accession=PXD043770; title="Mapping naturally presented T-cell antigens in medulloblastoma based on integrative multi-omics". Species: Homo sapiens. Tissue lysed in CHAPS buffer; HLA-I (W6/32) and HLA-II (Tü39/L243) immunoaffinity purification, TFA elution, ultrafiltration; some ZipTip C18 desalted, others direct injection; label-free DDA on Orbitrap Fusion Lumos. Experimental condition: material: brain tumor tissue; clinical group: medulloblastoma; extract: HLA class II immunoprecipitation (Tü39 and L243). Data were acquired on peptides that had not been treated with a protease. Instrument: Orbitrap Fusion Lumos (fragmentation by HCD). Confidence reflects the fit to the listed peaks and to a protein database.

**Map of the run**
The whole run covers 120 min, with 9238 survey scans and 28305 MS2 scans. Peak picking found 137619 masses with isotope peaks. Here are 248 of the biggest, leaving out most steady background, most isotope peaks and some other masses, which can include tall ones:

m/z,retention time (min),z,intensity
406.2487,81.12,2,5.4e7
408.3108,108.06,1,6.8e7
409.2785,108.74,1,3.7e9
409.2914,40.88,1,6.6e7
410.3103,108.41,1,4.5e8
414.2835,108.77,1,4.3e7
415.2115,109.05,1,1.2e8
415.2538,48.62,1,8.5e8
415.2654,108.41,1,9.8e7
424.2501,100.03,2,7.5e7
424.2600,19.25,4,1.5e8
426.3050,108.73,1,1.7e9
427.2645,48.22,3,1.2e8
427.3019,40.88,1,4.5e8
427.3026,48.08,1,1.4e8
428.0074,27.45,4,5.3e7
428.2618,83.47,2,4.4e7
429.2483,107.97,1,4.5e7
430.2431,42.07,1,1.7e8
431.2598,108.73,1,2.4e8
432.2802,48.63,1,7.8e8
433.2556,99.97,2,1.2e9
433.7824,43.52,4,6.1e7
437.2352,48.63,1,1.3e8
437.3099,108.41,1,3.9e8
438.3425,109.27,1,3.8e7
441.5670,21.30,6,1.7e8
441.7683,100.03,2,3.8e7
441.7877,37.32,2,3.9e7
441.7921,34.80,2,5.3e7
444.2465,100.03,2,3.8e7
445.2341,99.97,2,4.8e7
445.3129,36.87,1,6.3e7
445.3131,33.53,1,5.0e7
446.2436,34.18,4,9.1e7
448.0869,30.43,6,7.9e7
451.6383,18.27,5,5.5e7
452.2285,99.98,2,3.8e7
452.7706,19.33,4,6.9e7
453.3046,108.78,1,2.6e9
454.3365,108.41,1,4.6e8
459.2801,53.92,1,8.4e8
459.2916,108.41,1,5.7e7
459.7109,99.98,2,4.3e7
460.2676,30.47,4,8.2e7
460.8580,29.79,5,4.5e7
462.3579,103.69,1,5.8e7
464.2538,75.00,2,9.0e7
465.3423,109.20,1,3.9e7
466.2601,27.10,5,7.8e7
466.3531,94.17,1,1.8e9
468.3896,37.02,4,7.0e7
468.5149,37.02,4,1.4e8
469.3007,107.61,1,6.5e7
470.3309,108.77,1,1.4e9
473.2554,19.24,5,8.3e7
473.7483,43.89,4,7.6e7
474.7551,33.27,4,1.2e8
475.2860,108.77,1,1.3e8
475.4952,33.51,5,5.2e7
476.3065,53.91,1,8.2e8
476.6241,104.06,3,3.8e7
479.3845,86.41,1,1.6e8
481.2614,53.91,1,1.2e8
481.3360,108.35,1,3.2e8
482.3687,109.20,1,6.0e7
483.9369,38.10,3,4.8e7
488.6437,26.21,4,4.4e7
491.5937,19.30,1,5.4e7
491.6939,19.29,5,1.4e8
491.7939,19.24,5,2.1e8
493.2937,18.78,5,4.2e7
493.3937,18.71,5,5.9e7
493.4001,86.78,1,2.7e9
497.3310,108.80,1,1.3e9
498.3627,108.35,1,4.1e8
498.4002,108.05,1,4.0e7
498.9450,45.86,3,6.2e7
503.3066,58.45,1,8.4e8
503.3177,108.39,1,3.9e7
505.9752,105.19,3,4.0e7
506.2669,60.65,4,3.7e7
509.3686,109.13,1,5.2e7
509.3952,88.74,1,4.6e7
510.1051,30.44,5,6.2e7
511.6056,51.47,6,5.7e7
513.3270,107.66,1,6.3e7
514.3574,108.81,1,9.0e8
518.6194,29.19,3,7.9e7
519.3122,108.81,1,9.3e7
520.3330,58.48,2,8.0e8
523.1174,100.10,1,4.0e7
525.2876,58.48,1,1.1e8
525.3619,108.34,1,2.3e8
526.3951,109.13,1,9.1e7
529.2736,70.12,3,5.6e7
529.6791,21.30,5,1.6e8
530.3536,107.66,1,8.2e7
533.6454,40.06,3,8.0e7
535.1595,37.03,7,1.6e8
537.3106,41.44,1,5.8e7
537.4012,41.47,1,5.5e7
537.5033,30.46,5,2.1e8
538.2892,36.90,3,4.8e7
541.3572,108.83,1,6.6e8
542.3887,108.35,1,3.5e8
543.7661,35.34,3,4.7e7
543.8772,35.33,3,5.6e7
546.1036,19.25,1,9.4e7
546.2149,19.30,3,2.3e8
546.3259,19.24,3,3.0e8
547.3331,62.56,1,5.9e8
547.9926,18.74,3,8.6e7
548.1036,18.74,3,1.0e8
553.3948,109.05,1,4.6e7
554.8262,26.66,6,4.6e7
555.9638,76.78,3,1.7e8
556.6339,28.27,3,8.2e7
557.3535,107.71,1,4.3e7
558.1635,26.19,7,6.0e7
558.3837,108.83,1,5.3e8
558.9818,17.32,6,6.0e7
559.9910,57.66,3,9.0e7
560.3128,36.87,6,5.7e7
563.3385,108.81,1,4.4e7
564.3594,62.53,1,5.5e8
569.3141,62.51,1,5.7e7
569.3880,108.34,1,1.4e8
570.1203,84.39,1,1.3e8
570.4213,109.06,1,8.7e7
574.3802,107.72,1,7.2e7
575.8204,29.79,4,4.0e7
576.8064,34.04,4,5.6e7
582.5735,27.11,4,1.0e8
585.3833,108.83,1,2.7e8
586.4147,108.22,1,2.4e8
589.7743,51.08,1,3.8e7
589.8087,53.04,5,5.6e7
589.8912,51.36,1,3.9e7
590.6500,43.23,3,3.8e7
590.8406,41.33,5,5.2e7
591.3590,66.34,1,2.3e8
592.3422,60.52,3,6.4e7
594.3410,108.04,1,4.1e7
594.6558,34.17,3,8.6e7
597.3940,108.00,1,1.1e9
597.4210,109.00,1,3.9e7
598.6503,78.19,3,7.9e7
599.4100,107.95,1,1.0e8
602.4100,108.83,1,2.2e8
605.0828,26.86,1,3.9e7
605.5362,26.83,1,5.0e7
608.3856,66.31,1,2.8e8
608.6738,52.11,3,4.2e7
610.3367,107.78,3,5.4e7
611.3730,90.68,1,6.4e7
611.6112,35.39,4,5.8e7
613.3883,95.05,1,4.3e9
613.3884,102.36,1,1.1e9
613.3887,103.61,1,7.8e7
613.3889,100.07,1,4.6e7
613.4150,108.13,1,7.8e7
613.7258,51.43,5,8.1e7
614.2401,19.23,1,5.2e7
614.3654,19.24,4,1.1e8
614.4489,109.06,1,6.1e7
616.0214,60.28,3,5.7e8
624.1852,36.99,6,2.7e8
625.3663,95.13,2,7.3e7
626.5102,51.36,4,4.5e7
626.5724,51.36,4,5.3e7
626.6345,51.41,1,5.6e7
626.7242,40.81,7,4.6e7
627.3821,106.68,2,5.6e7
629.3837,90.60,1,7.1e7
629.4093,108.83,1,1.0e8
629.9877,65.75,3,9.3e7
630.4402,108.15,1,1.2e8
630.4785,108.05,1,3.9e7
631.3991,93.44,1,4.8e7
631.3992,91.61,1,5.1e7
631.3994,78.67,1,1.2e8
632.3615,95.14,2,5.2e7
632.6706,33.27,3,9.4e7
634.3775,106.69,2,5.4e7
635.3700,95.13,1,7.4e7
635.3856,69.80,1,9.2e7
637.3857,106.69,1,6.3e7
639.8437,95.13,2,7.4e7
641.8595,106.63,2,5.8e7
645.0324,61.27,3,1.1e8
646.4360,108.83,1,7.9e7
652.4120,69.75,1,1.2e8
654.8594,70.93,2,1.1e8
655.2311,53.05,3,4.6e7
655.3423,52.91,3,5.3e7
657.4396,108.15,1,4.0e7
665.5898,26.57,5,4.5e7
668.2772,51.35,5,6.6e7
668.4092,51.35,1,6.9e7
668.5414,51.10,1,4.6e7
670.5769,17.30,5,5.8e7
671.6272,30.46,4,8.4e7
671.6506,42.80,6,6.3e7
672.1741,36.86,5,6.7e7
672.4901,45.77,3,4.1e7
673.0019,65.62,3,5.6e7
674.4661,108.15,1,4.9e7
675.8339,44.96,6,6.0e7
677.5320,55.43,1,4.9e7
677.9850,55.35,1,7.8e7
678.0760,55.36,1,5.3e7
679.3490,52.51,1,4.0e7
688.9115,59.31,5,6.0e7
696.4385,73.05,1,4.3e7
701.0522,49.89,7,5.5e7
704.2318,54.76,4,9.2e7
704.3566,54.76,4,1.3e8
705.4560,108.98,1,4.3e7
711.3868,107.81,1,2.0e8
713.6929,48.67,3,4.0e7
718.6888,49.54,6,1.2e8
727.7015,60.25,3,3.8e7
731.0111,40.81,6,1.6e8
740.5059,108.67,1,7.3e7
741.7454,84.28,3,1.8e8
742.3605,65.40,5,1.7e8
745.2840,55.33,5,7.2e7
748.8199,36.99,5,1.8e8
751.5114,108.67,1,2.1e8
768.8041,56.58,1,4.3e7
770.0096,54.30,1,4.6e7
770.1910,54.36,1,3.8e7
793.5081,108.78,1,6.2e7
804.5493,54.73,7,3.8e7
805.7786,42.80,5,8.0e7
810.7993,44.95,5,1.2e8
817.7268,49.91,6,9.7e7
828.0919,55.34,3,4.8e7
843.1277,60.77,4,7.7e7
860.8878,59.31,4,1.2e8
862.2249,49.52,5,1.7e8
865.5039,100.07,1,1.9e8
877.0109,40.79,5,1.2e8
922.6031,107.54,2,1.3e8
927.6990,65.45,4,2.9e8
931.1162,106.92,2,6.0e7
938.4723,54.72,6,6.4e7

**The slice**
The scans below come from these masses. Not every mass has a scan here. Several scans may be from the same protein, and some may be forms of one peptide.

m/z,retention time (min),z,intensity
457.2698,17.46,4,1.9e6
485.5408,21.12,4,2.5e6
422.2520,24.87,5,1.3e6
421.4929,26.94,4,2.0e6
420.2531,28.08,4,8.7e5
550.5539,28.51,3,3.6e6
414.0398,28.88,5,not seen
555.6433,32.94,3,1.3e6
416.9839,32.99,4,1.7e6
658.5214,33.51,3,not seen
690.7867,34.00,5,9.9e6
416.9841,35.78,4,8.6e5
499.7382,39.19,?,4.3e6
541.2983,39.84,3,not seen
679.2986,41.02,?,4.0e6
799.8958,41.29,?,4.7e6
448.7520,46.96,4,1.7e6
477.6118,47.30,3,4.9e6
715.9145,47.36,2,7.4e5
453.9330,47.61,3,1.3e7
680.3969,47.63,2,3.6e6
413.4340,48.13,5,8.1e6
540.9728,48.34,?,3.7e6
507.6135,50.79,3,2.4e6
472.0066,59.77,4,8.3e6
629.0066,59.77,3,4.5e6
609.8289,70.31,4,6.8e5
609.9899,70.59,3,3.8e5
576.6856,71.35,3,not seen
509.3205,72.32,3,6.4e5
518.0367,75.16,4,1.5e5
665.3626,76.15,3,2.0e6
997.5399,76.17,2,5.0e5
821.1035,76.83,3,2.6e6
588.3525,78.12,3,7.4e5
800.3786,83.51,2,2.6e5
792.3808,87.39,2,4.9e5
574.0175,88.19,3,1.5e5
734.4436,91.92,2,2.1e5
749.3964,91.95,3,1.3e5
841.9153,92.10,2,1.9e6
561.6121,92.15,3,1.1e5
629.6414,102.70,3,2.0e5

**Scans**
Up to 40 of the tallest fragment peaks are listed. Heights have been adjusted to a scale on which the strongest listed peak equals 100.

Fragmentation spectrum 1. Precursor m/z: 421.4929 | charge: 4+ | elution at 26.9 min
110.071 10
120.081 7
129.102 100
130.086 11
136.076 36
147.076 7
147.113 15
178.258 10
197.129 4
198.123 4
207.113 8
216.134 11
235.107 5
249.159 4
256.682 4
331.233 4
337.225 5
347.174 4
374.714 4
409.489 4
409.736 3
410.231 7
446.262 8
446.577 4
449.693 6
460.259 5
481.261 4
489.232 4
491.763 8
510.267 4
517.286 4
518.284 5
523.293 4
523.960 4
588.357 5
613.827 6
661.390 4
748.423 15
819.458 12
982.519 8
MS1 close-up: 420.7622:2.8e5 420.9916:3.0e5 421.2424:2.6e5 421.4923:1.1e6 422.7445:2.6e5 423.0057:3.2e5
Peak identities: y1-H2O = 129.102 | y1-NH3 = 130.086 | immonium Y = 136.076 | y1 = 147.113 | int. KS-H2O = 198.123 | int. YA-CO = 207.113 | int. KS = 216.134 | int. YA = 235.107 | y3 = 331.233 | int. SKM = 347.174 | y7^2+ = 374.714 | y8^2+ = 410.231 | y4 = 446.262 | int. SKMI = 460.259 | y13^3+ = 481.261 | y9^2+ = 491.763 | y14^3+ = 523.960 | b5 = 588.357 | y11^2+ = 613.827 | y6 = 661.390 | y7 = 748.423 | y8 = 819.458 | y9 = 982.519
Peptide call: LKSKMIYASSKDAIK 99%

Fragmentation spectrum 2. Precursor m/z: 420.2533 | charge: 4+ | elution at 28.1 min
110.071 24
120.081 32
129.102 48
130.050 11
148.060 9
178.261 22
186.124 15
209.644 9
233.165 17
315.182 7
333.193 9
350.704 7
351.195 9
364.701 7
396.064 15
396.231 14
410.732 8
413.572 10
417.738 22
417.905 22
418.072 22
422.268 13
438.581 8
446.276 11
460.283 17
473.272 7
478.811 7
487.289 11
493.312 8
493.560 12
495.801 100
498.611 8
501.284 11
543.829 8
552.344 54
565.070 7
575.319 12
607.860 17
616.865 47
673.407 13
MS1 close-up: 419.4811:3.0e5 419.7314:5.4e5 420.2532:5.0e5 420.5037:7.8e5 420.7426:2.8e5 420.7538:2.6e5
Peak identities: immonium F = 120.081 | b2 = 186.124 | b3-H2O = 315.182 | b3 = 333.193 | b4 = 446.276 | y7^2+ = 460.283 | y8-NH3^2+ = 487.289 | y8^2+ = 495.801 | y9-NH3^2+ = 543.829 | y9^2+ = 552.344 | b5 = 575.319 | y10-H2O^2+ = 607.860 | y10^2+ = 616.865 | y11^2+ = 673.407
Peptide call: GKFIEIAARKKRNF 90%

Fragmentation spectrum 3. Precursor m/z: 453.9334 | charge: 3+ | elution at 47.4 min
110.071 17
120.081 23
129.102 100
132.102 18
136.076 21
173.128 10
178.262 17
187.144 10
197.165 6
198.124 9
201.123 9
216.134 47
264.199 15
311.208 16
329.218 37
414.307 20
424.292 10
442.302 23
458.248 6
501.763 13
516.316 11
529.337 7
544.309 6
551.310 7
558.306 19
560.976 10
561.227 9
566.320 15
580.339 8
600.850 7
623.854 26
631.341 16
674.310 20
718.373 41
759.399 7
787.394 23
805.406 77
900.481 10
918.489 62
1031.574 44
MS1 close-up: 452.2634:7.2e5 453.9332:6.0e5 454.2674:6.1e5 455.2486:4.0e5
Peak identities: y1 = 132.102 | a2 = 173.128 | int. SK-H2O = 198.124 | b2 = 201.123 | int. SK = 216.134 | b3-H2O = 311.208 | b3 = 329.218 | a4 = 414.307 | b4-H2O = 424.292 | b4 = 442.302 | y4 = 516.316 | b10^2+ = 558.306 | y10^2+ = 580.339 | y11^2+ = 623.854 | y5 = 631.341 | y6 = 718.373 | y7-H2O = 787.394 | y7 = 805.406 | y8-H2O = 900.481 | y8 = 918.489 | y9 = 1031.574
Peptide call: ISKIISSDRDLL 99%

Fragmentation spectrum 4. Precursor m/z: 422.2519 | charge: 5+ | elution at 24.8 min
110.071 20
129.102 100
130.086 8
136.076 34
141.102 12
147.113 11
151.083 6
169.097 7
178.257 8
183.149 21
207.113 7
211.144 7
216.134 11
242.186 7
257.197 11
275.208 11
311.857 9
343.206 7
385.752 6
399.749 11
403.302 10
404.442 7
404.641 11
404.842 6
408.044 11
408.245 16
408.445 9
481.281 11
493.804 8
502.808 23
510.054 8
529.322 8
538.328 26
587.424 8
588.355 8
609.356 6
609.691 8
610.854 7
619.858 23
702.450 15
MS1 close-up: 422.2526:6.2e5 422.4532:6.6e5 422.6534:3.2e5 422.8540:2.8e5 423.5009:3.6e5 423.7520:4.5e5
Peak identities: y1-H2O = 129.102 | y1-NH3 = 130.086 | immonium Y = 136.076 | a2 = 141.102 | y1 = 147.113 | b2 = 169.097 | int. PL-CO = 183.149 | int. PL = 211.144 | int. KS = 216.134 | int. LK = 242.186 | y2-H2O = 257.197 | y2 = 275.208 | y3 = 403.302 | y18^5+ = 408.044 | y18^5+ 13C = 408.245 | y18^5+ 13C2 = 408.445 | y9-H2O^2+ = 493.804 | y9^2+ = 502.808 | y10-H2O^2+ = 529.322 | y10^2+ = 538.328 | y5 = 587.424 | y16^3+ = 609.356 | y16^3+ 13C = 609.691 | y11-H2O^2+ = 610.854 | y11^2+ = 619.858 | y6 = 702.450
Peptide call: APLKSKMIYASSKDAIKKK 99%

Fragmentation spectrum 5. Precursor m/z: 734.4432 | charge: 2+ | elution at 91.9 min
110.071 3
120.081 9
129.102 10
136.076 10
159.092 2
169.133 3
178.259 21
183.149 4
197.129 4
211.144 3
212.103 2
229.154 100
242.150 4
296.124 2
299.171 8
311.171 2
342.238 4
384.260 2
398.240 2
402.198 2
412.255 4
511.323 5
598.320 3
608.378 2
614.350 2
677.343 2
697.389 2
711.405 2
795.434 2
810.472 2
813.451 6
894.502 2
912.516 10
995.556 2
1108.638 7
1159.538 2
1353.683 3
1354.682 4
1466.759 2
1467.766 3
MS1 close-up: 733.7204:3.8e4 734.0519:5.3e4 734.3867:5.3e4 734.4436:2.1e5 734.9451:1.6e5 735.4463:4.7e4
Peak identities: y2-H2O = 211.144 | y2 = 229.154 | int. QI = 242.150 | b3 = 299.171 | y3 = 342.238 | a4 = 384.260 | int. GQIV = 398.240 | int. VSSQ = 402.198 | b4 = 412.255 | b5 = 511.323 | b8-H2O = 795.434 | b8 = 813.451 | b9-H2O = 894.502 | b9 = 912.516 | b11-H2O = 1108.638
Peptide call: LGQIVSSQVLTLPL 99%

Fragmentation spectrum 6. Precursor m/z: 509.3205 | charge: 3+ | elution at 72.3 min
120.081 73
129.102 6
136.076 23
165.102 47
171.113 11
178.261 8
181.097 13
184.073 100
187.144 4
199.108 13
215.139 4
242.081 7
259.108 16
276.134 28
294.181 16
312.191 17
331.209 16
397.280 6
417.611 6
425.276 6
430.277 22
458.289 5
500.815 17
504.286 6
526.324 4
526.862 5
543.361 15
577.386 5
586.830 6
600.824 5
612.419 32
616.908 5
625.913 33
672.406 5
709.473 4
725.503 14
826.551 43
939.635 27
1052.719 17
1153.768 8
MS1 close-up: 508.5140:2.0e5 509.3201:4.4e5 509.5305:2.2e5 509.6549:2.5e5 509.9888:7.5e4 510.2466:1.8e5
Peak identities: immonium F = 120.081 | int. PT-CO = 171.113 | int. PT-H2O = 181.097 | int. TL-CO = 187.144 | int. PT = 199.108 | int. TL = 215.139 | b2-NH3 = 259.108 | b2 = 276.134 | int. PTL-H2O = 294.181 | int. PTL = 312.191 | y11^3+ = 417.611 | int. PTLL = 425.276 | int. PTLLT = 526.324 | y9^2+ = 526.862 | y10^2+ = 577.386 | y5 = 612.419 | y11-H2O^2+ = 616.908 | y11^2+ = 625.913 | y6 = 725.503 | y7 = 826.551 | y8 = 939.635 | y9 = 1052.719 | y10 = 1153.768
Peptide call: FQPTLLTLPRIKV 99%

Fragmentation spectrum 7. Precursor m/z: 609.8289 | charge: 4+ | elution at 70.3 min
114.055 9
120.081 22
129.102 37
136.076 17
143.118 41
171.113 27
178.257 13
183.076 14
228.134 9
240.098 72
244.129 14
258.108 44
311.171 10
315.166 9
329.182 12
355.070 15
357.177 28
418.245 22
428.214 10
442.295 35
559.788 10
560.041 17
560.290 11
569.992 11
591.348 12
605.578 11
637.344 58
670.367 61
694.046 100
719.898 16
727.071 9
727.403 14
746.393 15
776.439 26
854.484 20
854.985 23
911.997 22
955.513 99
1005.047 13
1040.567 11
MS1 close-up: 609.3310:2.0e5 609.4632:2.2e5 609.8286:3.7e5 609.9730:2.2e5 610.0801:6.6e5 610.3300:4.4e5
Peak identities: b1 = 114.055 | immonium F = 120.081 | int. VA-CO = 143.118 | int. VA = 171.113 | b2-H2O = 183.076 | int. GVA = 228.134 | b3-H2O = 240.098 | int. SGV = 244.129 | b3 = 258.108 | int. SGVA = 315.166 | a4 = 329.182 | b4 = 357.177 | y7^2+ = 418.245 | b5 = 428.214 | y15^3+ = 569.992 | parent-NH3^4+ = 605.578 | y17^3+ = 637.344 | y18^3+ = 670.367 | y19^3+ = 694.046 | y12^2+ = 719.898 | y20^3+ = 727.071 | y20^3+ 13C = 727.403 | y13^2+ = 776.439 | y15^2+ = 854.484 | y15^2+ 13C = 854.985 | y16^2+ = 911.997 | y17^2+ = 955.513 | y18^2+ = 1005.047 | y19^2+ = 1040.567
Peptide call: [Acetyl]-ASGVAVSDGVIKVFNDMKVRKSS 90%

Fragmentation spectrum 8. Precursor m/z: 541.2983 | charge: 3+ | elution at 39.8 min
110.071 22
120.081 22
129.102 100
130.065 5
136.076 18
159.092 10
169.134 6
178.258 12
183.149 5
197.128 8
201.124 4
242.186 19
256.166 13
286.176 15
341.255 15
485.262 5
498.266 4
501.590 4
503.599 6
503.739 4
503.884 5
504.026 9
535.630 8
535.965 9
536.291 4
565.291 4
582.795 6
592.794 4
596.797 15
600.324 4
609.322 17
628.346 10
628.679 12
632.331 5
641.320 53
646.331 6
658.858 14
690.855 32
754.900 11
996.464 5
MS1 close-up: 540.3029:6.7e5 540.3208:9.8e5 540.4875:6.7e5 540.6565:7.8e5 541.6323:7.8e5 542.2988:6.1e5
Peak identities: immonium Y = 136.076 | b2 = 242.186 | y3 = 286.176 | b3 = 341.255 | y10^2+ = 592.794 | y11-CH4SO^2+ = 609.322 | y11^2+ = 641.320 | y12-CH4SO^2+ = 658.858 | y12^2+ = 690.855 | y13^2+ = 754.900
Peptide call: IKVPMM[Oxidation]NSKKYPVA 45%; else IKVPM[Oxidation]MNSKKYPVA 45%

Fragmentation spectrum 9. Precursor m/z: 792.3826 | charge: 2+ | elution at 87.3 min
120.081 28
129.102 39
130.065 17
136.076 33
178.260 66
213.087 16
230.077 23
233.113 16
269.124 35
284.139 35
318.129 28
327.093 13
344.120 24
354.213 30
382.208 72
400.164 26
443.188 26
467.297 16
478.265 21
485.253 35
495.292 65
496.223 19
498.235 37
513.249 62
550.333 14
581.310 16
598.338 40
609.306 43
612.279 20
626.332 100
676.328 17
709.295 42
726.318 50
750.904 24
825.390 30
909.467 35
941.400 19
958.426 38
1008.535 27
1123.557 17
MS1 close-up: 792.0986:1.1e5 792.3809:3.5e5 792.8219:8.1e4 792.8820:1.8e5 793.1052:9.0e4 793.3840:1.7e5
Peak identities: y2 = 233.113 | int. PGN = 269.124 | int. DNN = 344.120 | int. PGNI = 382.208 | b4 = 400.164 | y4-H2O = 443.188 | a5 = 485.253 | int. PGNII = 495.292 | b5-NH3 = 496.223 | int. PWVD = 498.235 | b5 = 513.249 | a6 = 598.338 | b6-NH3 = 609.306 | int. PWVDN = 612.279 | b6 = 626.332 | int. PWVDNN = 726.318 | b8 = 909.467 | y8-NH3 = 941.400 | y8 = 958.426 | b9 = 1008.535 | b10 = 1123.557
Peptide call: MPGNIIPWVDNNVD 99%

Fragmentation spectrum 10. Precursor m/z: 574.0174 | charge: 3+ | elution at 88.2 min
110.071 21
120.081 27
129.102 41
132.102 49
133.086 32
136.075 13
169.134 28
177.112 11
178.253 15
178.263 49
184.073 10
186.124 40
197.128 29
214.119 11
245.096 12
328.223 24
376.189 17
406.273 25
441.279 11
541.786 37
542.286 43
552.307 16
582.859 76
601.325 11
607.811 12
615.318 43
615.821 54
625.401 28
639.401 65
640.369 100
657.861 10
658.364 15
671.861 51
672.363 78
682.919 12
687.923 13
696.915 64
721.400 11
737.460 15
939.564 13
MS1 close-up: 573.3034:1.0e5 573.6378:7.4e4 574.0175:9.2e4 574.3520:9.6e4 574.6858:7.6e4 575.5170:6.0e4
Peak identities: y1 = 132.102 | y3 = 328.223 | b11^2+ = 640.369 | b12^2+ = 696.915
Peptide call: DPKIDLIRTLNIPVL 60%

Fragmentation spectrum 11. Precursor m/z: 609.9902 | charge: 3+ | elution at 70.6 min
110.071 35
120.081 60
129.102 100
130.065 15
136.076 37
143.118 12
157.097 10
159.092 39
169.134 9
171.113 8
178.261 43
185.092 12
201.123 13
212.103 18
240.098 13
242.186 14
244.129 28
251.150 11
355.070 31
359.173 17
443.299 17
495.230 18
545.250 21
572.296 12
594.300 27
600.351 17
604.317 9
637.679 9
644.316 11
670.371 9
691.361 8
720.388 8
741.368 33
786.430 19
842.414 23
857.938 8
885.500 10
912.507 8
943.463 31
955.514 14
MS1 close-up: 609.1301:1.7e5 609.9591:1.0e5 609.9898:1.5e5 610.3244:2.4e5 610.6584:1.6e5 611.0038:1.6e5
Peak identities: immonium H = 110.071 | immonium F = 120.081 | immonium W = 159.092 | int. VT = 201.123 | int. PN = 212.103 | b2 = 242.186 | y2 = 244.129 | int. PNF = 359.173 | y4 = 495.230 | int. PNFW = 545.250 | y5 = 594.300 | b5 = 600.351 | parent-NH3^3+ = 604.317 | int. PNFWV = 644.316 | y6 = 741.368 | b6 = 786.430 | y7 = 842.414 | b7 = 885.500 | y8 = 943.463
Peptide call: KIPNFWVTTFVNHPQ 99%

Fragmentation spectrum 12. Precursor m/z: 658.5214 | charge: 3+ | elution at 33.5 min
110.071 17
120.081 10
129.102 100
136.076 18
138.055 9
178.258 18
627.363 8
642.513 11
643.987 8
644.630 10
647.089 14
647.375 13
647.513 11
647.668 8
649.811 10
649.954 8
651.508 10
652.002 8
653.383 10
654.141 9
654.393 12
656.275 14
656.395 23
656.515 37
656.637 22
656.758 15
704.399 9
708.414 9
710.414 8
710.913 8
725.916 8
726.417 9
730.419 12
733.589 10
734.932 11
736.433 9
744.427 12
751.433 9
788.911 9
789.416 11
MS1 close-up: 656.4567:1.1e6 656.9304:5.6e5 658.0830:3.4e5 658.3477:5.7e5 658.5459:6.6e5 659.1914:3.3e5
Peak identities: no ion series assigned
Peptide call: no peptide assigned

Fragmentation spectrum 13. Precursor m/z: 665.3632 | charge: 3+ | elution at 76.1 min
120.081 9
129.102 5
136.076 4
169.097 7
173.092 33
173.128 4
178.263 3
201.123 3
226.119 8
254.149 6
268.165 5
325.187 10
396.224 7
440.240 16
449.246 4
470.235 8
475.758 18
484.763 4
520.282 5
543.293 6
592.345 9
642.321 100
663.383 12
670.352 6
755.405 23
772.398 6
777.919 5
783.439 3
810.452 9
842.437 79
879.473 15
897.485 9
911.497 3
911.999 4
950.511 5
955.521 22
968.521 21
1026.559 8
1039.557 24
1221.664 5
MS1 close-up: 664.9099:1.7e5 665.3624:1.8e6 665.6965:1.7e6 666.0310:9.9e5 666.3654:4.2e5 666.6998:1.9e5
Peak identities: immonium F = 120.081 | b2 = 169.097 | y2 = 173.092 | int. LS-CO = 173.128 | int. LS = 201.123 | int. PQ = 226.119 | b3 = 268.165 | int. VPQ = 325.187 | int. PQVA = 396.224 | int. PRSE = 470.235 | int. PQVAF = 543.293 | b6 = 592.345 | y6 = 642.321 | b7 = 663.383 | y7 = 755.405 | b8 = 810.452 | y8 = 842.437 | b9-H2O = 879.473 | b9 = 897.485 | b18^2+ = 911.497 | b18^2+ 13C = 911.999 | b10-H2O = 950.511 | y9 = 955.521 | b10 = 968.521 | y10 = 1026.559 | b11 = 1039.557 | b13-H2O = 1221.664
Peptide call: APVPQVAFSAALSLPRSEPG 98%

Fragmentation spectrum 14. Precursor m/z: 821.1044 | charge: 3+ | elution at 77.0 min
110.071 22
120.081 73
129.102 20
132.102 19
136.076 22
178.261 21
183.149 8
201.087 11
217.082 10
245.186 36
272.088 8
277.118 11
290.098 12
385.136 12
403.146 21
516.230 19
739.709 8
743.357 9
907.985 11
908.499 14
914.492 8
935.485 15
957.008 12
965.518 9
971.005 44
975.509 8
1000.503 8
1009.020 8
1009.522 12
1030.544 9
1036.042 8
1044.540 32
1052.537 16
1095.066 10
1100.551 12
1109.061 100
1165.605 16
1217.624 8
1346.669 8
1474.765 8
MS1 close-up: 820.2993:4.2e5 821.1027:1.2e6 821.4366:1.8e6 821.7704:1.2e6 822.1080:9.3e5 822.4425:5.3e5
Peak identities: immonium F = 120.081 | y1 = 132.102 | b2 = 201.087 | y2 = 245.186 | int. SSD-H2O = 272.088 | int. FE = 277.118 | int. SSD = 290.098 | b4-H2O = 385.136 | b4 = 403.146 | b5 = 516.230 | b7 = 743.357 | y9 = 935.485 | b18^2+ = 971.005 | b9 = 1000.503 | b19^2+ = 1044.540 | b20-NH3^2+ = 1100.551 | b20^2+ = 1109.061 | b21^2+ = 1165.605
Peptide call: [Acetyl]-ASSDIQVKELEKRASGQAFELI 90%

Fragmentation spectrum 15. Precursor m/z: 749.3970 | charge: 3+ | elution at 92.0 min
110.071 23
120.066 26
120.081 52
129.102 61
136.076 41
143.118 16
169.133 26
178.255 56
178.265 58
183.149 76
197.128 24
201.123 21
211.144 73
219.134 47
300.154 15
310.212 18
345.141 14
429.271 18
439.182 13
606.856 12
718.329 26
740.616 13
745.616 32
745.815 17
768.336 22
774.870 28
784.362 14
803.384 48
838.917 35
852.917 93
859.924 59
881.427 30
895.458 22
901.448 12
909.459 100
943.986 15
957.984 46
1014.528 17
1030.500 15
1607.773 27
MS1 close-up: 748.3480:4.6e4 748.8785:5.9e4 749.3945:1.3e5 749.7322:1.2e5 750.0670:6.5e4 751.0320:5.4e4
Peak identities: immonium H = 110.071 | y1 = 120.066 | int. VP-CO = 169.133 | a2 = 183.149 | int. VP = 197.128 | y2-H2O = 201.123 | b2 = 211.144 | y2 = 219.134 | int. VPI = 310.212 | y4 = 429.271 | int. PPED = 439.182 | b7 = 768.336 | b14^2+ = 774.870 | b16^2+ = 859.924 | b8 = 881.427 | b17^2+ = 909.459 | b18^2+ = 957.984 | b19^2+ = 1014.528
Peptide call: IPPEDSEIITNMAHLGVPIVT 90%

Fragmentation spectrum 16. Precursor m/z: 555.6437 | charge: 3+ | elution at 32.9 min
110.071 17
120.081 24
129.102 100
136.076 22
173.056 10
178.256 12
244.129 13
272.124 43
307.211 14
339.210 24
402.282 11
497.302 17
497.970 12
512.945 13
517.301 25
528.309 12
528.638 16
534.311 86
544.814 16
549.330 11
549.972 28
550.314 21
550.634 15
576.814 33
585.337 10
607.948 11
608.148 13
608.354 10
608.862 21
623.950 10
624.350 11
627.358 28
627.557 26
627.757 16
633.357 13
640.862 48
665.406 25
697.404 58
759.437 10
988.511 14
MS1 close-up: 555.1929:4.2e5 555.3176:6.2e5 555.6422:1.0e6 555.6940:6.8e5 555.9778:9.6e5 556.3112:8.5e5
Peak identities: immonium F = 120.081 | y1-H2O = 129.102 | b2 = 173.056 | a3 = 244.129 | b3 = 272.124 | y5-CH4SO^2+ = 307.211 | y5^2+ = 339.210 | y3 = 402.282 | y13^3+ = 517.301 | parent-CH4SO^3+ = 534.311 | y9-CH4SO^2+ = 544.814 | parent-NH3^3+ = 549.972 | y9^2+ = 576.814 | y10-CH4SO^2+ = 608.862 | y10^2+ = 640.862 | y11-CH4SO^2+ = 665.406 | y11^2+ = 697.404 | b7 = 759.437 | b9 = 988.511
Peptide call: DGVIKVFNDM[Oxidation]KVRK 99%

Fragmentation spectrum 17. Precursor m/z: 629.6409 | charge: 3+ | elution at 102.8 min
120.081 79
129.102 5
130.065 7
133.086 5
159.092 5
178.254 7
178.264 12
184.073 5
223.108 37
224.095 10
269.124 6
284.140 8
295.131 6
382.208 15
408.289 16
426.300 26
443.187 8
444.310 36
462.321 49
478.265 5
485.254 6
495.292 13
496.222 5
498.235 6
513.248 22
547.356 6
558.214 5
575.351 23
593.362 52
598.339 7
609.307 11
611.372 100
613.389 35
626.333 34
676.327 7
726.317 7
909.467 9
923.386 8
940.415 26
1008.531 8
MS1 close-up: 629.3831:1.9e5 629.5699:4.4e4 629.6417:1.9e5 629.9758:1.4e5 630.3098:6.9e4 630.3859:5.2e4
Against scan 9, this peptide measures about 303.15 Da heavier. Shared peaks include that scan's b5, b6, b8 and b9.
Peak identities: immonium F = 120.081 | immonium W = 159.092 | y2 = 223.108 | int. PGN = 269.124 | int. PGNI = 382.208 | int. VDNN = 443.187 | a5 = 485.254 | int. PGNII = 495.292 | b5-NH3 = 496.222 | int. PWVD = 498.235 | b5 = 513.248 | a6 = 598.339 | b6-NH3 = 609.307 | b6 = 626.333 | int. PWVDNN = 726.317 | b8 = 909.467 | b9 = 1008.531
Peptide call: MPGNIIPWVDNNVDVFG 90%

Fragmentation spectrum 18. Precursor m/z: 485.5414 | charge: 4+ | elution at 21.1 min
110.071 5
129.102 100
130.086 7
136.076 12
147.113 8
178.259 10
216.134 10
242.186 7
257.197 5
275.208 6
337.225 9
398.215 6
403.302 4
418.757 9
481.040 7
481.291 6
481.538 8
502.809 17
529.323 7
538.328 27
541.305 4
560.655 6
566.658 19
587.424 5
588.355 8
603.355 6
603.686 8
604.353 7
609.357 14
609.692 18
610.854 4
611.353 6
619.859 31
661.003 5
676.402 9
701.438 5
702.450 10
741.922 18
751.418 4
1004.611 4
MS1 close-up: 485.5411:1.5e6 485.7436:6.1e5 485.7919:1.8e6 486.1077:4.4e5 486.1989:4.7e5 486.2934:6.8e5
Relative to scan 4, the neutral mass is about 168.09 Da lighter. The peaks in common include that scan's y2, y3, y5, y6, y9^2+, y10^2+, y11^2+ and y16^3+.
Peak identities: y1-H2O = 129.102 | y1-NH3 = 130.086 | immonium Y = 136.076 | y1 = 147.113 | int. KS = 216.134 | b2 = 242.186 | y2-H2O = 257.197 | y2 = 275.208 | y3 = 403.302 | parent-H2O^4+ = 481.040 | parent-H2O^4+ 13C = 481.291 | parent-H2O^4+ 13C2 = 481.538 | y9^2+ = 502.809 | y10-H2O^2+ = 529.323 | y10^2+ = 538.328 | y15^3+ = 566.658 | y5 = 587.424 | b5 = 588.355 | y16^3+ = 609.357 | y16^3+ 13C = 609.692 | y11-H2O^2+ = 610.854 | y11-H2O^2+ 13C = 611.353 | y11^2+ = 619.859 | y12^2+ = 676.402 | b6 = 701.438 | y6 = 702.450 | y13^2+ = 741.922 | y9 = 1004.611
Peptide call: LKSKMIYASSKDAIKKK 99%

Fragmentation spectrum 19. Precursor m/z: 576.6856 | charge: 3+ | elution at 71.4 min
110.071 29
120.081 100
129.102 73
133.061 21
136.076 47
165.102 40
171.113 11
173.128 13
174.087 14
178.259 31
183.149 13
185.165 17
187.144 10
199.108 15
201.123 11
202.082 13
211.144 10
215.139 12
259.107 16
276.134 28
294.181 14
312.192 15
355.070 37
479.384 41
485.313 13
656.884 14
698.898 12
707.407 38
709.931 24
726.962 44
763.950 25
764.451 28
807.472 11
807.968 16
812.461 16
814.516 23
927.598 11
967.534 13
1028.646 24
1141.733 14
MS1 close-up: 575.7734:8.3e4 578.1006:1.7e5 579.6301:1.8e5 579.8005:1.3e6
Relative to scan 6, this peptide measures about 202.10 Da heavier. Recurring here: that scan's b2. Moved by the same mass, divided by the ion's charge: scan 6's y5 to 814.516 (y7 here), y6 to 927.598 (y8 here), y7 to 1028.646 (y9 here), y8 to 1141.733 (y10 here), y11^2+ to 726.962 (y13^2+ here).
Peak identities: immonium F = 120.081 | b2-NH3 = 259.107 | b2 = 276.134 | int. PTL-H2O = 294.181 | int. PTL = 312.192 | y13^2+ = 726.962 | y7 = 814.516 | y8 = 927.598 | y9 = 1028.646 | y10 = 1141.733
Peptide call: FQPTLLTLPRIKVTT 90%

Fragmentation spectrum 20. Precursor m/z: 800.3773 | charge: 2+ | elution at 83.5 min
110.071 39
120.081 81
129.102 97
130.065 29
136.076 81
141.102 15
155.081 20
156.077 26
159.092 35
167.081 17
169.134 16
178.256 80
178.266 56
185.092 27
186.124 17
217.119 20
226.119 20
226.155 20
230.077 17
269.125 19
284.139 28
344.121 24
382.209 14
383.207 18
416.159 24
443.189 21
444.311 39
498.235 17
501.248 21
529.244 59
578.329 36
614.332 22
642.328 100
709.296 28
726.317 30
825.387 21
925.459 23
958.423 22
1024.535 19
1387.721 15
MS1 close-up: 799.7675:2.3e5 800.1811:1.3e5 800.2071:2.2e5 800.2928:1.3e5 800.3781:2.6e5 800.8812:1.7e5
Compared with scan 9, this peptide measures about 15.99 Da heavier. Shared peaks include scan 9's y8. Shifted by that mass: scan 9's b4 to 416.159, b5 to 529.244, b6 to 642.328, b8 to 925.459, b9 to 1024.535.
Peak identities: immonium W = 159.092 | int. PGN = 269.125 | int. DNN = 344.121 | int. PGNI = 382.209 | int. PWV = 383.207 | b4 = 416.159 | y4-H2O = 443.189 | int. PWVD = 498.235 | a5 = 501.248 | b5 = 529.244 | b6-CH4SO = 578.329 | a6 = 614.332 | b6 = 642.328 | int. PWVDNN = 726.317 | b8 = 925.459 | y8 = 958.423 | b9 = 1024.535
Peptide call: M[Oxidation]PGNIIPWVDNNVD 80%; else MP[Oxidation]GNIIPWVDNNVD 10%

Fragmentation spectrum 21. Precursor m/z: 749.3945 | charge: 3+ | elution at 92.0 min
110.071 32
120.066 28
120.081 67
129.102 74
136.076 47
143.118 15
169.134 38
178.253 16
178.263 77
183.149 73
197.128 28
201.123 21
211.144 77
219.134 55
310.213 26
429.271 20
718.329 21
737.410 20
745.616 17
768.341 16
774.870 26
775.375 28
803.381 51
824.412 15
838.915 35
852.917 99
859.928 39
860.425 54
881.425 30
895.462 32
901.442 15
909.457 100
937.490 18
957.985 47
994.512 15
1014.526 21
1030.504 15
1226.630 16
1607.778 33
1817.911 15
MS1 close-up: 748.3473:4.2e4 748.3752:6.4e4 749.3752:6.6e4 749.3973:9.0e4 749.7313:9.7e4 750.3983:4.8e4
The same precursor as scan 15 and at about the same time. Shared peaks include that scan's b14^2+, b16^2+, b17^2+, b18^2+, b19^2+, y1, y2 and y4.
Peak identities: immonium H = 110.071 | y1 = 120.066 | int. VP-CO = 169.134 | a2 = 183.149 | int. VP = 197.128 | y2-H2O = 201.123 | b2 = 211.144 | y2 = 219.134 | int. VPI = 310.213 | y4 = 429.271 | b7 = 768.341 | b14^2+ = 774.870 | b14^2+ 13C = 775.375 | b16^2+ = 859.928 | b16^2+ 13C = 860.425 | b8 = 881.425 | b17^2+ = 909.457 | b18^2+ = 957.985 | b9 = 994.512 | b19^2+ = 1014.526 | b17 = 1817.911
Peptide call: IPPEDSEIITNMAHLGVPIVT 99%

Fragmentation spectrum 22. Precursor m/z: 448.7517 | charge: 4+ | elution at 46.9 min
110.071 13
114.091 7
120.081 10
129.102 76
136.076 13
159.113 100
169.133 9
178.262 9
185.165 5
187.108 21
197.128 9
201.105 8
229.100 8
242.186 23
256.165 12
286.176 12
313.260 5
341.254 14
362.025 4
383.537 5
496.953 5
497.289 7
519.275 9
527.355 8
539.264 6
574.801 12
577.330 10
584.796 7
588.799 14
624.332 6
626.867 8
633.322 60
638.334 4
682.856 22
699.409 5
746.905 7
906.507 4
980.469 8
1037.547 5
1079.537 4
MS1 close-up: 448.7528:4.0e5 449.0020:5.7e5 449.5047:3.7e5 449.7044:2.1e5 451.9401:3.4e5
Peak identities: immonium Y = 136.076 | a2 = 159.113 | int. VP-CO = 169.133 | b2 = 187.108 | int. VP = 197.128 | int. PM-CO = 201.105 | int. PM = 229.100 | int. IK = 242.186 | y3 = 286.176 | int. VIK = 341.254 | y9^2+ = 519.275 | b5 = 527.355 | y5 = 577.330 | y10^2+ = 584.796 | y11^2+ = 633.322 | y12^2+ = 682.856 | y13^2+ = 746.905 | y8 = 906.507 | y9 = 1037.547
Peptide call: SVIKVPMMNSKKYPVA 99%

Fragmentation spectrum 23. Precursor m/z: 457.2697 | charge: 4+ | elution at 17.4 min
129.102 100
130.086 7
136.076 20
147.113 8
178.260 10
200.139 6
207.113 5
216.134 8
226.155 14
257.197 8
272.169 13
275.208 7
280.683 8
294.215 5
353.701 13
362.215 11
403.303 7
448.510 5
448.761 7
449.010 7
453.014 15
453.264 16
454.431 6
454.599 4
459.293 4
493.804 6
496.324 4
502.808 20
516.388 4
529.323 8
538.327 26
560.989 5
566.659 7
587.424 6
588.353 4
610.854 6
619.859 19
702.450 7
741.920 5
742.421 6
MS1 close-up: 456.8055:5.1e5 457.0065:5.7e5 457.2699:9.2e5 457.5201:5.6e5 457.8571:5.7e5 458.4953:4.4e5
Against scan 18, this peptide measures about 113.09 Da lighter. The peaks in common include that scan's y3, y5, y6, y9^2+, y10^2+, y11^2+, y13^2+ and y15^3+. Shifted by that mass: scan 18's b6 to 588.353 (b5 here).
Peak identities: y1-H2O = 129.102 | y1-NH3 = 130.086 | immonium Y = 136.076 | y1 = 147.113 | b2 = 216.134 | y2-H2O = 257.197 | y2 = 275.208 | y5^2+ = 294.215 | y3 = 403.303 | parent-NH3^4+ = 453.014 | parent-NH3^4+ 13C = 453.264 | y8^2+ = 459.293 | y9-H2O^2+ = 493.804 | y9^2+ = 502.808 | y4 = 516.388 | y10-H2O^2+ = 529.323 | y10^2+ = 538.327 | y15^3+ = 566.659 | y5 = 587.424 | b5 = 588.353 | y11-H2O^2+ = 610.854 | y11^2+ = 619.859 | y6 = 702.450 | y13^2+ = 741.920 | y13^2+ 13C = 742.421
Peptide call: KSKMIYASSKDAIKKK 99%

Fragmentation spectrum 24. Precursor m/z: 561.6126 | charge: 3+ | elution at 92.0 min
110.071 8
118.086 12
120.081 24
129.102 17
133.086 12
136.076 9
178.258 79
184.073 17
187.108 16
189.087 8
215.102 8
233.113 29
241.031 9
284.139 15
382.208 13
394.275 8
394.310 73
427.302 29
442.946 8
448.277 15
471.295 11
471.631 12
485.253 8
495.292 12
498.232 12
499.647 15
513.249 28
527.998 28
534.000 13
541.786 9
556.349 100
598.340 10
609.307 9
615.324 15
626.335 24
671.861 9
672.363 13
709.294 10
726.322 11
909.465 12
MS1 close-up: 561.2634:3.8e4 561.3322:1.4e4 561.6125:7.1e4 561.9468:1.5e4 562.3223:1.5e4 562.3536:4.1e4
Relative to scan 9, this peptide measures about 99.07 Da heavier. The peaks in common include that scan's b5, b6 and b8.
Peak identities: y1 = 118.086 | y2-H2O = 215.102 | y2 = 233.113 | a5 = 485.253 | b5 = 513.249 | a6 = 598.340 | b6-NH3 = 609.307 | b6 = 626.335 | b8 = 909.465
Peptide call: MPGNIIPWVDNNVDV 90%

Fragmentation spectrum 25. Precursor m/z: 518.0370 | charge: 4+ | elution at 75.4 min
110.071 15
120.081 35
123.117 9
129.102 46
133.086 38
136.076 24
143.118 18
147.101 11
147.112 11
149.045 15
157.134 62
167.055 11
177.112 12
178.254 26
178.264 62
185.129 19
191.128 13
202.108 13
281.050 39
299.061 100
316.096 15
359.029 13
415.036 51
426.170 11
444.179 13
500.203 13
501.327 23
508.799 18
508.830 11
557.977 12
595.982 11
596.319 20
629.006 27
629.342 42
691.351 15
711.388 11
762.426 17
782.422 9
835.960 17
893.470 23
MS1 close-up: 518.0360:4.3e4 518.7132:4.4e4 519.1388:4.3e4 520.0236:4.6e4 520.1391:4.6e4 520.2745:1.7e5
Peak identities: immonium H = 110.071 | immonium F = 120.081 | y1-H2O = 129.102 | immonium Y = 136.076 | y1 = 147.112 | a2 = 157.134 | b2 = 185.129 | y15^3+ = 595.982 | y15^3+ 13C = 596.319 | y16^3+ = 629.006 | y16^3+ 13C = 629.342 | y6 = 711.388 | y13^2+ = 762.426 | y7 = 782.422 | y14^2+ = 835.960 | y15^2+ = 893.470
Peptide call: ALVDFSLKLYHAFSAMKK 90%

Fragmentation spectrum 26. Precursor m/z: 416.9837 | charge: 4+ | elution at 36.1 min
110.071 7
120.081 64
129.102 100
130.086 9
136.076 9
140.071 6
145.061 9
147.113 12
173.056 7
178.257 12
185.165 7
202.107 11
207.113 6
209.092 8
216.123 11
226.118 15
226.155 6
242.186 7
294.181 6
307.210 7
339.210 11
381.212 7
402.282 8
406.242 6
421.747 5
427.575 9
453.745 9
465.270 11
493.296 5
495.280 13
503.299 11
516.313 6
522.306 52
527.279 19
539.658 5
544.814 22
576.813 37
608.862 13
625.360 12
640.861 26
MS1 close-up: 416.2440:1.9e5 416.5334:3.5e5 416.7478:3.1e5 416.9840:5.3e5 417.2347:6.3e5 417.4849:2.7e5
Same neutral mass as scan 16, in a different charge state, but 3 min later. Recurring here: scan 16's b2, y3, y5^2+, y9^2+ and y10^2+.
Peak identities: immonium F = 120.081 | y1-H2O = 129.102 | y1-NH3 = 130.086 | a2 = 145.061 | y1 = 147.113 | b2 = 173.056 | y5-CH4SO^2+ = 307.210 | y5^2+ = 339.210 | y3 = 402.282 | y7-CH4SO^2+ = 421.747 | y10^3+ = 427.575 | y7^2+ = 453.745 | y11^3+ = 465.270 | y8-CH4SO^2+ = 495.280 | y8^2+ = 527.279 | y9-CH4SO^2+ = 544.814 | y9^2+ = 576.813 | y10-CH4SO^2+ = 608.862 | y10^2+ = 640.861
Peptide call: DGVIKVFNDM[Oxidation]KVRK 99%

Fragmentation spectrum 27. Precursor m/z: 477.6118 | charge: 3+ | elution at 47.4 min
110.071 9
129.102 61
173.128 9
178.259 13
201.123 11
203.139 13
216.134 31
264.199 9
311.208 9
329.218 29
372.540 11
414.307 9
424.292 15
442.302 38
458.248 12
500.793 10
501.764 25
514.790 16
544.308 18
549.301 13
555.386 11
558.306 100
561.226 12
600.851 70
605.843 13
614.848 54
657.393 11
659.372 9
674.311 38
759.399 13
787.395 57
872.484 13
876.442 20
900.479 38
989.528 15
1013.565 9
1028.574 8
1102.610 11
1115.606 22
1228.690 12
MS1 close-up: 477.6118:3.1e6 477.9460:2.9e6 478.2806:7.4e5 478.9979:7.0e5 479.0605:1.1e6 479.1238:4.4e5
Relative to scan 3, the neutral mass is about 71.04 Da heavier. The peaks in common include scan 3's b2, b3, b4 and b10^2+. Shifted by that mass, divided by the ion's charge: scan 3's y1 to 203.139 (y2 here), y7 to 876.442 (y8 here), y8 to 989.528 (y9 here), y9 to 1102.610 (y10 here), y11^2+ to 659.372 (y12^2+ here).
Peak identities: a2 = 173.128 | b2 = 201.123 | y2 = 203.139 | int. SK = 216.134 | b3-H2O = 311.208 | b3 = 329.218 | a4 = 414.307 | b4-H2O = 424.292 | b4 = 442.302 | b9^2+ = 500.793 | b10-H2O^2+ = 549.301 | b5 = 555.386 | b10^2+ = 558.306 | b11-H2O^2+ = 605.843 | b11^2+ = 614.848 | y12^2+ = 659.372 | y8 = 876.442 | y9 = 989.528 | y10 = 1102.610 | b10 = 1115.606 | b11 = 1228.690
Peptide call: ISKIISSDRDLLA 99%

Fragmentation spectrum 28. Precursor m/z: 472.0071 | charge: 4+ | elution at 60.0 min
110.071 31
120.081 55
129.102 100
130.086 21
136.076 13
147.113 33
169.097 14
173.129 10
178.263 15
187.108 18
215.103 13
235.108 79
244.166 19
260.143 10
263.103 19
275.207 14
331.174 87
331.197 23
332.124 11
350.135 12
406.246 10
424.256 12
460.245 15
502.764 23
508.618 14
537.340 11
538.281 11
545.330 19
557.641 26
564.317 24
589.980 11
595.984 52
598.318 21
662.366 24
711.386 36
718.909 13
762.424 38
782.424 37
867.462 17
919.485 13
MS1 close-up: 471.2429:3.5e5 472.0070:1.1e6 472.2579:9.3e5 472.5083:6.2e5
Compared with scan 25, the neutral mass is about 184.12 Da lighter. The peaks in common include scan 25's y1, y6, y7, y13^2+ and y15^3+.
Peak identities: immonium H = 110.071 | immonium F = 120.081 | y1-H2O = 129.102 | y1-NH3 = 130.086 | immonium Y = 136.076 | y1 = 147.113 | a2 = 187.108 | b2 = 215.103 | int. FS = 235.108 | int. MK = 260.143 | int. DF = 263.103 | y2 = 275.207 | int. DFS-H2O = 332.124 | int. DFS = 350.135 | y3 = 406.246 | y8^2+ = 460.245 | y13^3+ = 508.618 | y14^3+ = 557.641 | y5 = 564.317 | y15^3+ = 595.984 | y10^2+ = 598.318 | y11^2+ = 662.366 | y6 = 711.386 | y12^2+ = 718.909 | y13^2+ = 762.424 | y7 = 782.424 | y8 = 919.485
Peptide call: VDFSLKLYHAFSAMKK 99%

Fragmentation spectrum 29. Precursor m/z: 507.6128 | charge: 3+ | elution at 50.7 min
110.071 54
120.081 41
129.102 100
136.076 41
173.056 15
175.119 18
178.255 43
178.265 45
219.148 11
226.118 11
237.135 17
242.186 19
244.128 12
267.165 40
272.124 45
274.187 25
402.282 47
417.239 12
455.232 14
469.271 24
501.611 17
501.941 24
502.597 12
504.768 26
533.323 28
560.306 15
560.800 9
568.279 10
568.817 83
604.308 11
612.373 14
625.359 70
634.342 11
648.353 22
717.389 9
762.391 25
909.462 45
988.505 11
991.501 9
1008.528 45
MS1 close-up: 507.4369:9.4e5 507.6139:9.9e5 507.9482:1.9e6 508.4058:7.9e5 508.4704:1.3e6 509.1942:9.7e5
Compared with scan 26, this peptide measures about 144.09 Da lighter. The peaks in common include that scan's b2. Moved by the same mass, divided by the ion's charge: that scan's y5^2+ to 267.165 (y4^2+ here), y8^2+ to 455.232 (y7^2+ here), y9^2+ to 504.768 (y8^2+ here), y10^2+ to 568.817 (y9^2+ here), y11^3+ to 417.239 (y10^3+ here).
Peak identities: immonium F = 120.081 | b2 = 173.056 | y1 = 175.119 | int. IK = 242.186 | a3 = 244.128 | y4^2+ = 267.165 | b3 = 272.124 | y2 = 274.187 | y3 = 402.282 | y10^3+ = 417.239 | y7^2+ = 455.232 | y12^3+ = 469.271 | parent-H2O^3+ = 501.611 | parent-NH3^3+ = 501.941 | y8^2+ = 504.768 | y4 = 533.323 | y9-NH3^2+ = 560.306 | y9^2+ = 568.817 | b6 = 612.373 | y10^2+ = 625.359 | y5 = 648.353 | y6 = 762.391 | y7 = 909.462 | b9 = 988.505 | y8-NH3 = 991.501 | y8 = 1008.528
Peptide call: DGVIKVFNDMKVR 99%

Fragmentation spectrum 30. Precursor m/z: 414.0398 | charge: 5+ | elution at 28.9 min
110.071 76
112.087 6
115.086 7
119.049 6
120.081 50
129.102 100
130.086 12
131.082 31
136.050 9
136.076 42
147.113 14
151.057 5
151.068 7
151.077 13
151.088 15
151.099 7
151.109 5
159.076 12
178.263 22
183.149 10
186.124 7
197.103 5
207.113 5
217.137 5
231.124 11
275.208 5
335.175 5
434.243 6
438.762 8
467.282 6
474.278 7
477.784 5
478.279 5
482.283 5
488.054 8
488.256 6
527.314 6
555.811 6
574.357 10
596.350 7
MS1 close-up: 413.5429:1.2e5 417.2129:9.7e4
Peak identities: y1-H2O = 129.102 | y1-NH3 = 130.086 | a2 = 131.082 | immonium Y = 136.076 | y1 = 147.113 | b2 = 159.076 | y2 = 275.208 | y8^2+ = 438.762 | y9^2+ = 474.278 | y10^2+ = 555.811 | y5 = 574.357
Peptide call: SAPLKSKMIYASSKDAIKK 90%

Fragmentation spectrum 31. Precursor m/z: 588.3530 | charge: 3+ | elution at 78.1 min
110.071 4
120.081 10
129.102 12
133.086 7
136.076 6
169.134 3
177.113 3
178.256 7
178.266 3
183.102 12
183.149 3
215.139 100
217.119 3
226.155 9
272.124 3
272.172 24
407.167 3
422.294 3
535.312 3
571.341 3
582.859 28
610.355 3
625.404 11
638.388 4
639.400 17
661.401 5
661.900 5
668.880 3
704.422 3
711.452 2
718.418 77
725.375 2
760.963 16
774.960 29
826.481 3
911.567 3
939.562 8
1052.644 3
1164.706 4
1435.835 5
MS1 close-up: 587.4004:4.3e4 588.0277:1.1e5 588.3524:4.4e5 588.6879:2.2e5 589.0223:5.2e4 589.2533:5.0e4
Peak identities: a2 = 129.102 | y2 = 215.139 | int. PK = 226.155 | b3 = 272.124 | b6 = 610.355 | y6-H2O = 638.388 | b12^2+ = 661.401 | b12^2+ 13C = 661.900 | b13^2+ = 718.418 | b7 = 725.375 | b14^2+ = 774.960 | b13 = 1435.835
Peptide call: VGDPKIDLIRTLNIPV 90%

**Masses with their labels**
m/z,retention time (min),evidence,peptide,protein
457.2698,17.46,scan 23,KSKMIYASSKDAIKKK,CFL1 (or a close relative)
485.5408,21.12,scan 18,LKSKMIYASSKDAIKKK,CFL1 (or a close relative)
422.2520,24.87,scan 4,APLKSKMIYASSKDAIKKK,CFL1 (or a close relative)
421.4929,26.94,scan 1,LKSKMIYASSKDAIK,CFL1 (or a close relative)
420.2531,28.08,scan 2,GKFIEIAARKKRNF,HNRNPU
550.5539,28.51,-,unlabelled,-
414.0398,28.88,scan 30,SAPLKSKMIYASSKDAIKK,CFL1 (or a close relative)
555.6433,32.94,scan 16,DGVIKVFNDM[Oxidation]KVRK,CFL1
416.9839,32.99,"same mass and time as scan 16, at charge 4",DGVIKVFNDM[Oxidation]KVRK,CFL1
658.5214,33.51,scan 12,unlabelled,-
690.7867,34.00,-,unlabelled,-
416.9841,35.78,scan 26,DGVIKVFNDM[Oxidation]KVRK,CFL1
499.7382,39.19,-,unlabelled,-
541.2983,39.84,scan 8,IKVPMM[Oxidation]NSKKYPVA (site uncertain),SERPING1
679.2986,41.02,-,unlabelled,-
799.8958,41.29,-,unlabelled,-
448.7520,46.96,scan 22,SVIKVPMMNSKKYPVA,SERPING1
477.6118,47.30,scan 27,ISKIISSDRDLLA,XRCC6
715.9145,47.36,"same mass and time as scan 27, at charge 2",ISKIISSDRDLLA,XRCC6
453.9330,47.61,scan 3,ISKIISSDRDLL,XRCC6
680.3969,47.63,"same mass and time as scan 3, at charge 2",ISKIISSDRDLL,XRCC6
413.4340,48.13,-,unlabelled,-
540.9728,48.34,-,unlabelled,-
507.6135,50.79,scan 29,DGVIKVFNDMKVR,CFL1
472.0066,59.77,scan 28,VDFSLKLYHAFSAMKK,SERPING1
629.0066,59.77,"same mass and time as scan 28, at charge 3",VDFSLKLYHAFSAMKK,SERPING1
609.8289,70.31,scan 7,[Acetyl]-ASGVAVSDGVIKVFNDMKVRKSS,CFL1
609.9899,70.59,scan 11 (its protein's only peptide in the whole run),KIPNFWVTTFVNHPQ,SET (rests on one peptide)
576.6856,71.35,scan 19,FQPTLLTLPRIKVTT,SERPING1
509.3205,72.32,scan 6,FQPTLLTLPRIKV,SERPING1
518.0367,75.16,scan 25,ALVDFSLKLYHAFSAMKK,SERPING1
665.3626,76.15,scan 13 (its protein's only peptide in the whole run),APVPQVAFSAALSLPRSEPG,EMILIN1 (rests on one peptide)
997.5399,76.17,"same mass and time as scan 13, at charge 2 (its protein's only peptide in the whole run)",APVPQVAFSAALSLPRSEPG,EMILIN1 (rests on one peptide)
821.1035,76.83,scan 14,[Acetyl]-ASSDIQVKELEKRASGQAFELI,STMN1
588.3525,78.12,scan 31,VGDPKIDLIRTLNIPV,SCARB2
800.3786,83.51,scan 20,M[Oxidation]PGNIIPWVDNNVD (site uncertain),NPTX2
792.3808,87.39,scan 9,MPGNIIPWVDNNVD,NPTX2
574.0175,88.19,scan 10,DPKIDLIRTLNIPVL (uncertain),"SCARB2, if the peptide is right"
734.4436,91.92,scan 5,LGQIVSSQVLTLPL,CPNE1
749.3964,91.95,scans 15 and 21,IPPEDSEIITNMAHLGVPIVT,STXBP1
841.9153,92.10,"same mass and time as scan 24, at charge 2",MPGNIIPWVDNNVDV,NPTX2
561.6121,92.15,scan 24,MPGNIIPWVDNNVDV,NPTX2
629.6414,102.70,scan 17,MPGNIIPWVDNNVDVFG,NPTX2

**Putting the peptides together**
- Scans 1, 4, 7, 16, 18, 23, 26, 29 and 30: 8 peptides of Cofilin-1 (CFL1, P23528). These scans cover residues 2-24 and 108-127 of its 166 residues. 5 of the peptides could also come from a close relative.
- Scans 3 and 27: 2 peptides of X-ray repair cross-complementing protein 6 (XRCC6, P12956). These scans cover residues 72-84 of its 609 residues.
- Scans 6, 8, 19, 22, 25 and 28: 6 peptides of Plasma protease C1 inhibitor (SERPING1, P05155). These scans cover residues 145-162, 318-333 and 391-405 of its 500 residues.
- Scans 9, 17, 20 and 24: 3 peptides of Neuronal pentraxin-2 (NPTX2, P47972). These scans cover residues 398-414 of its 431 residues.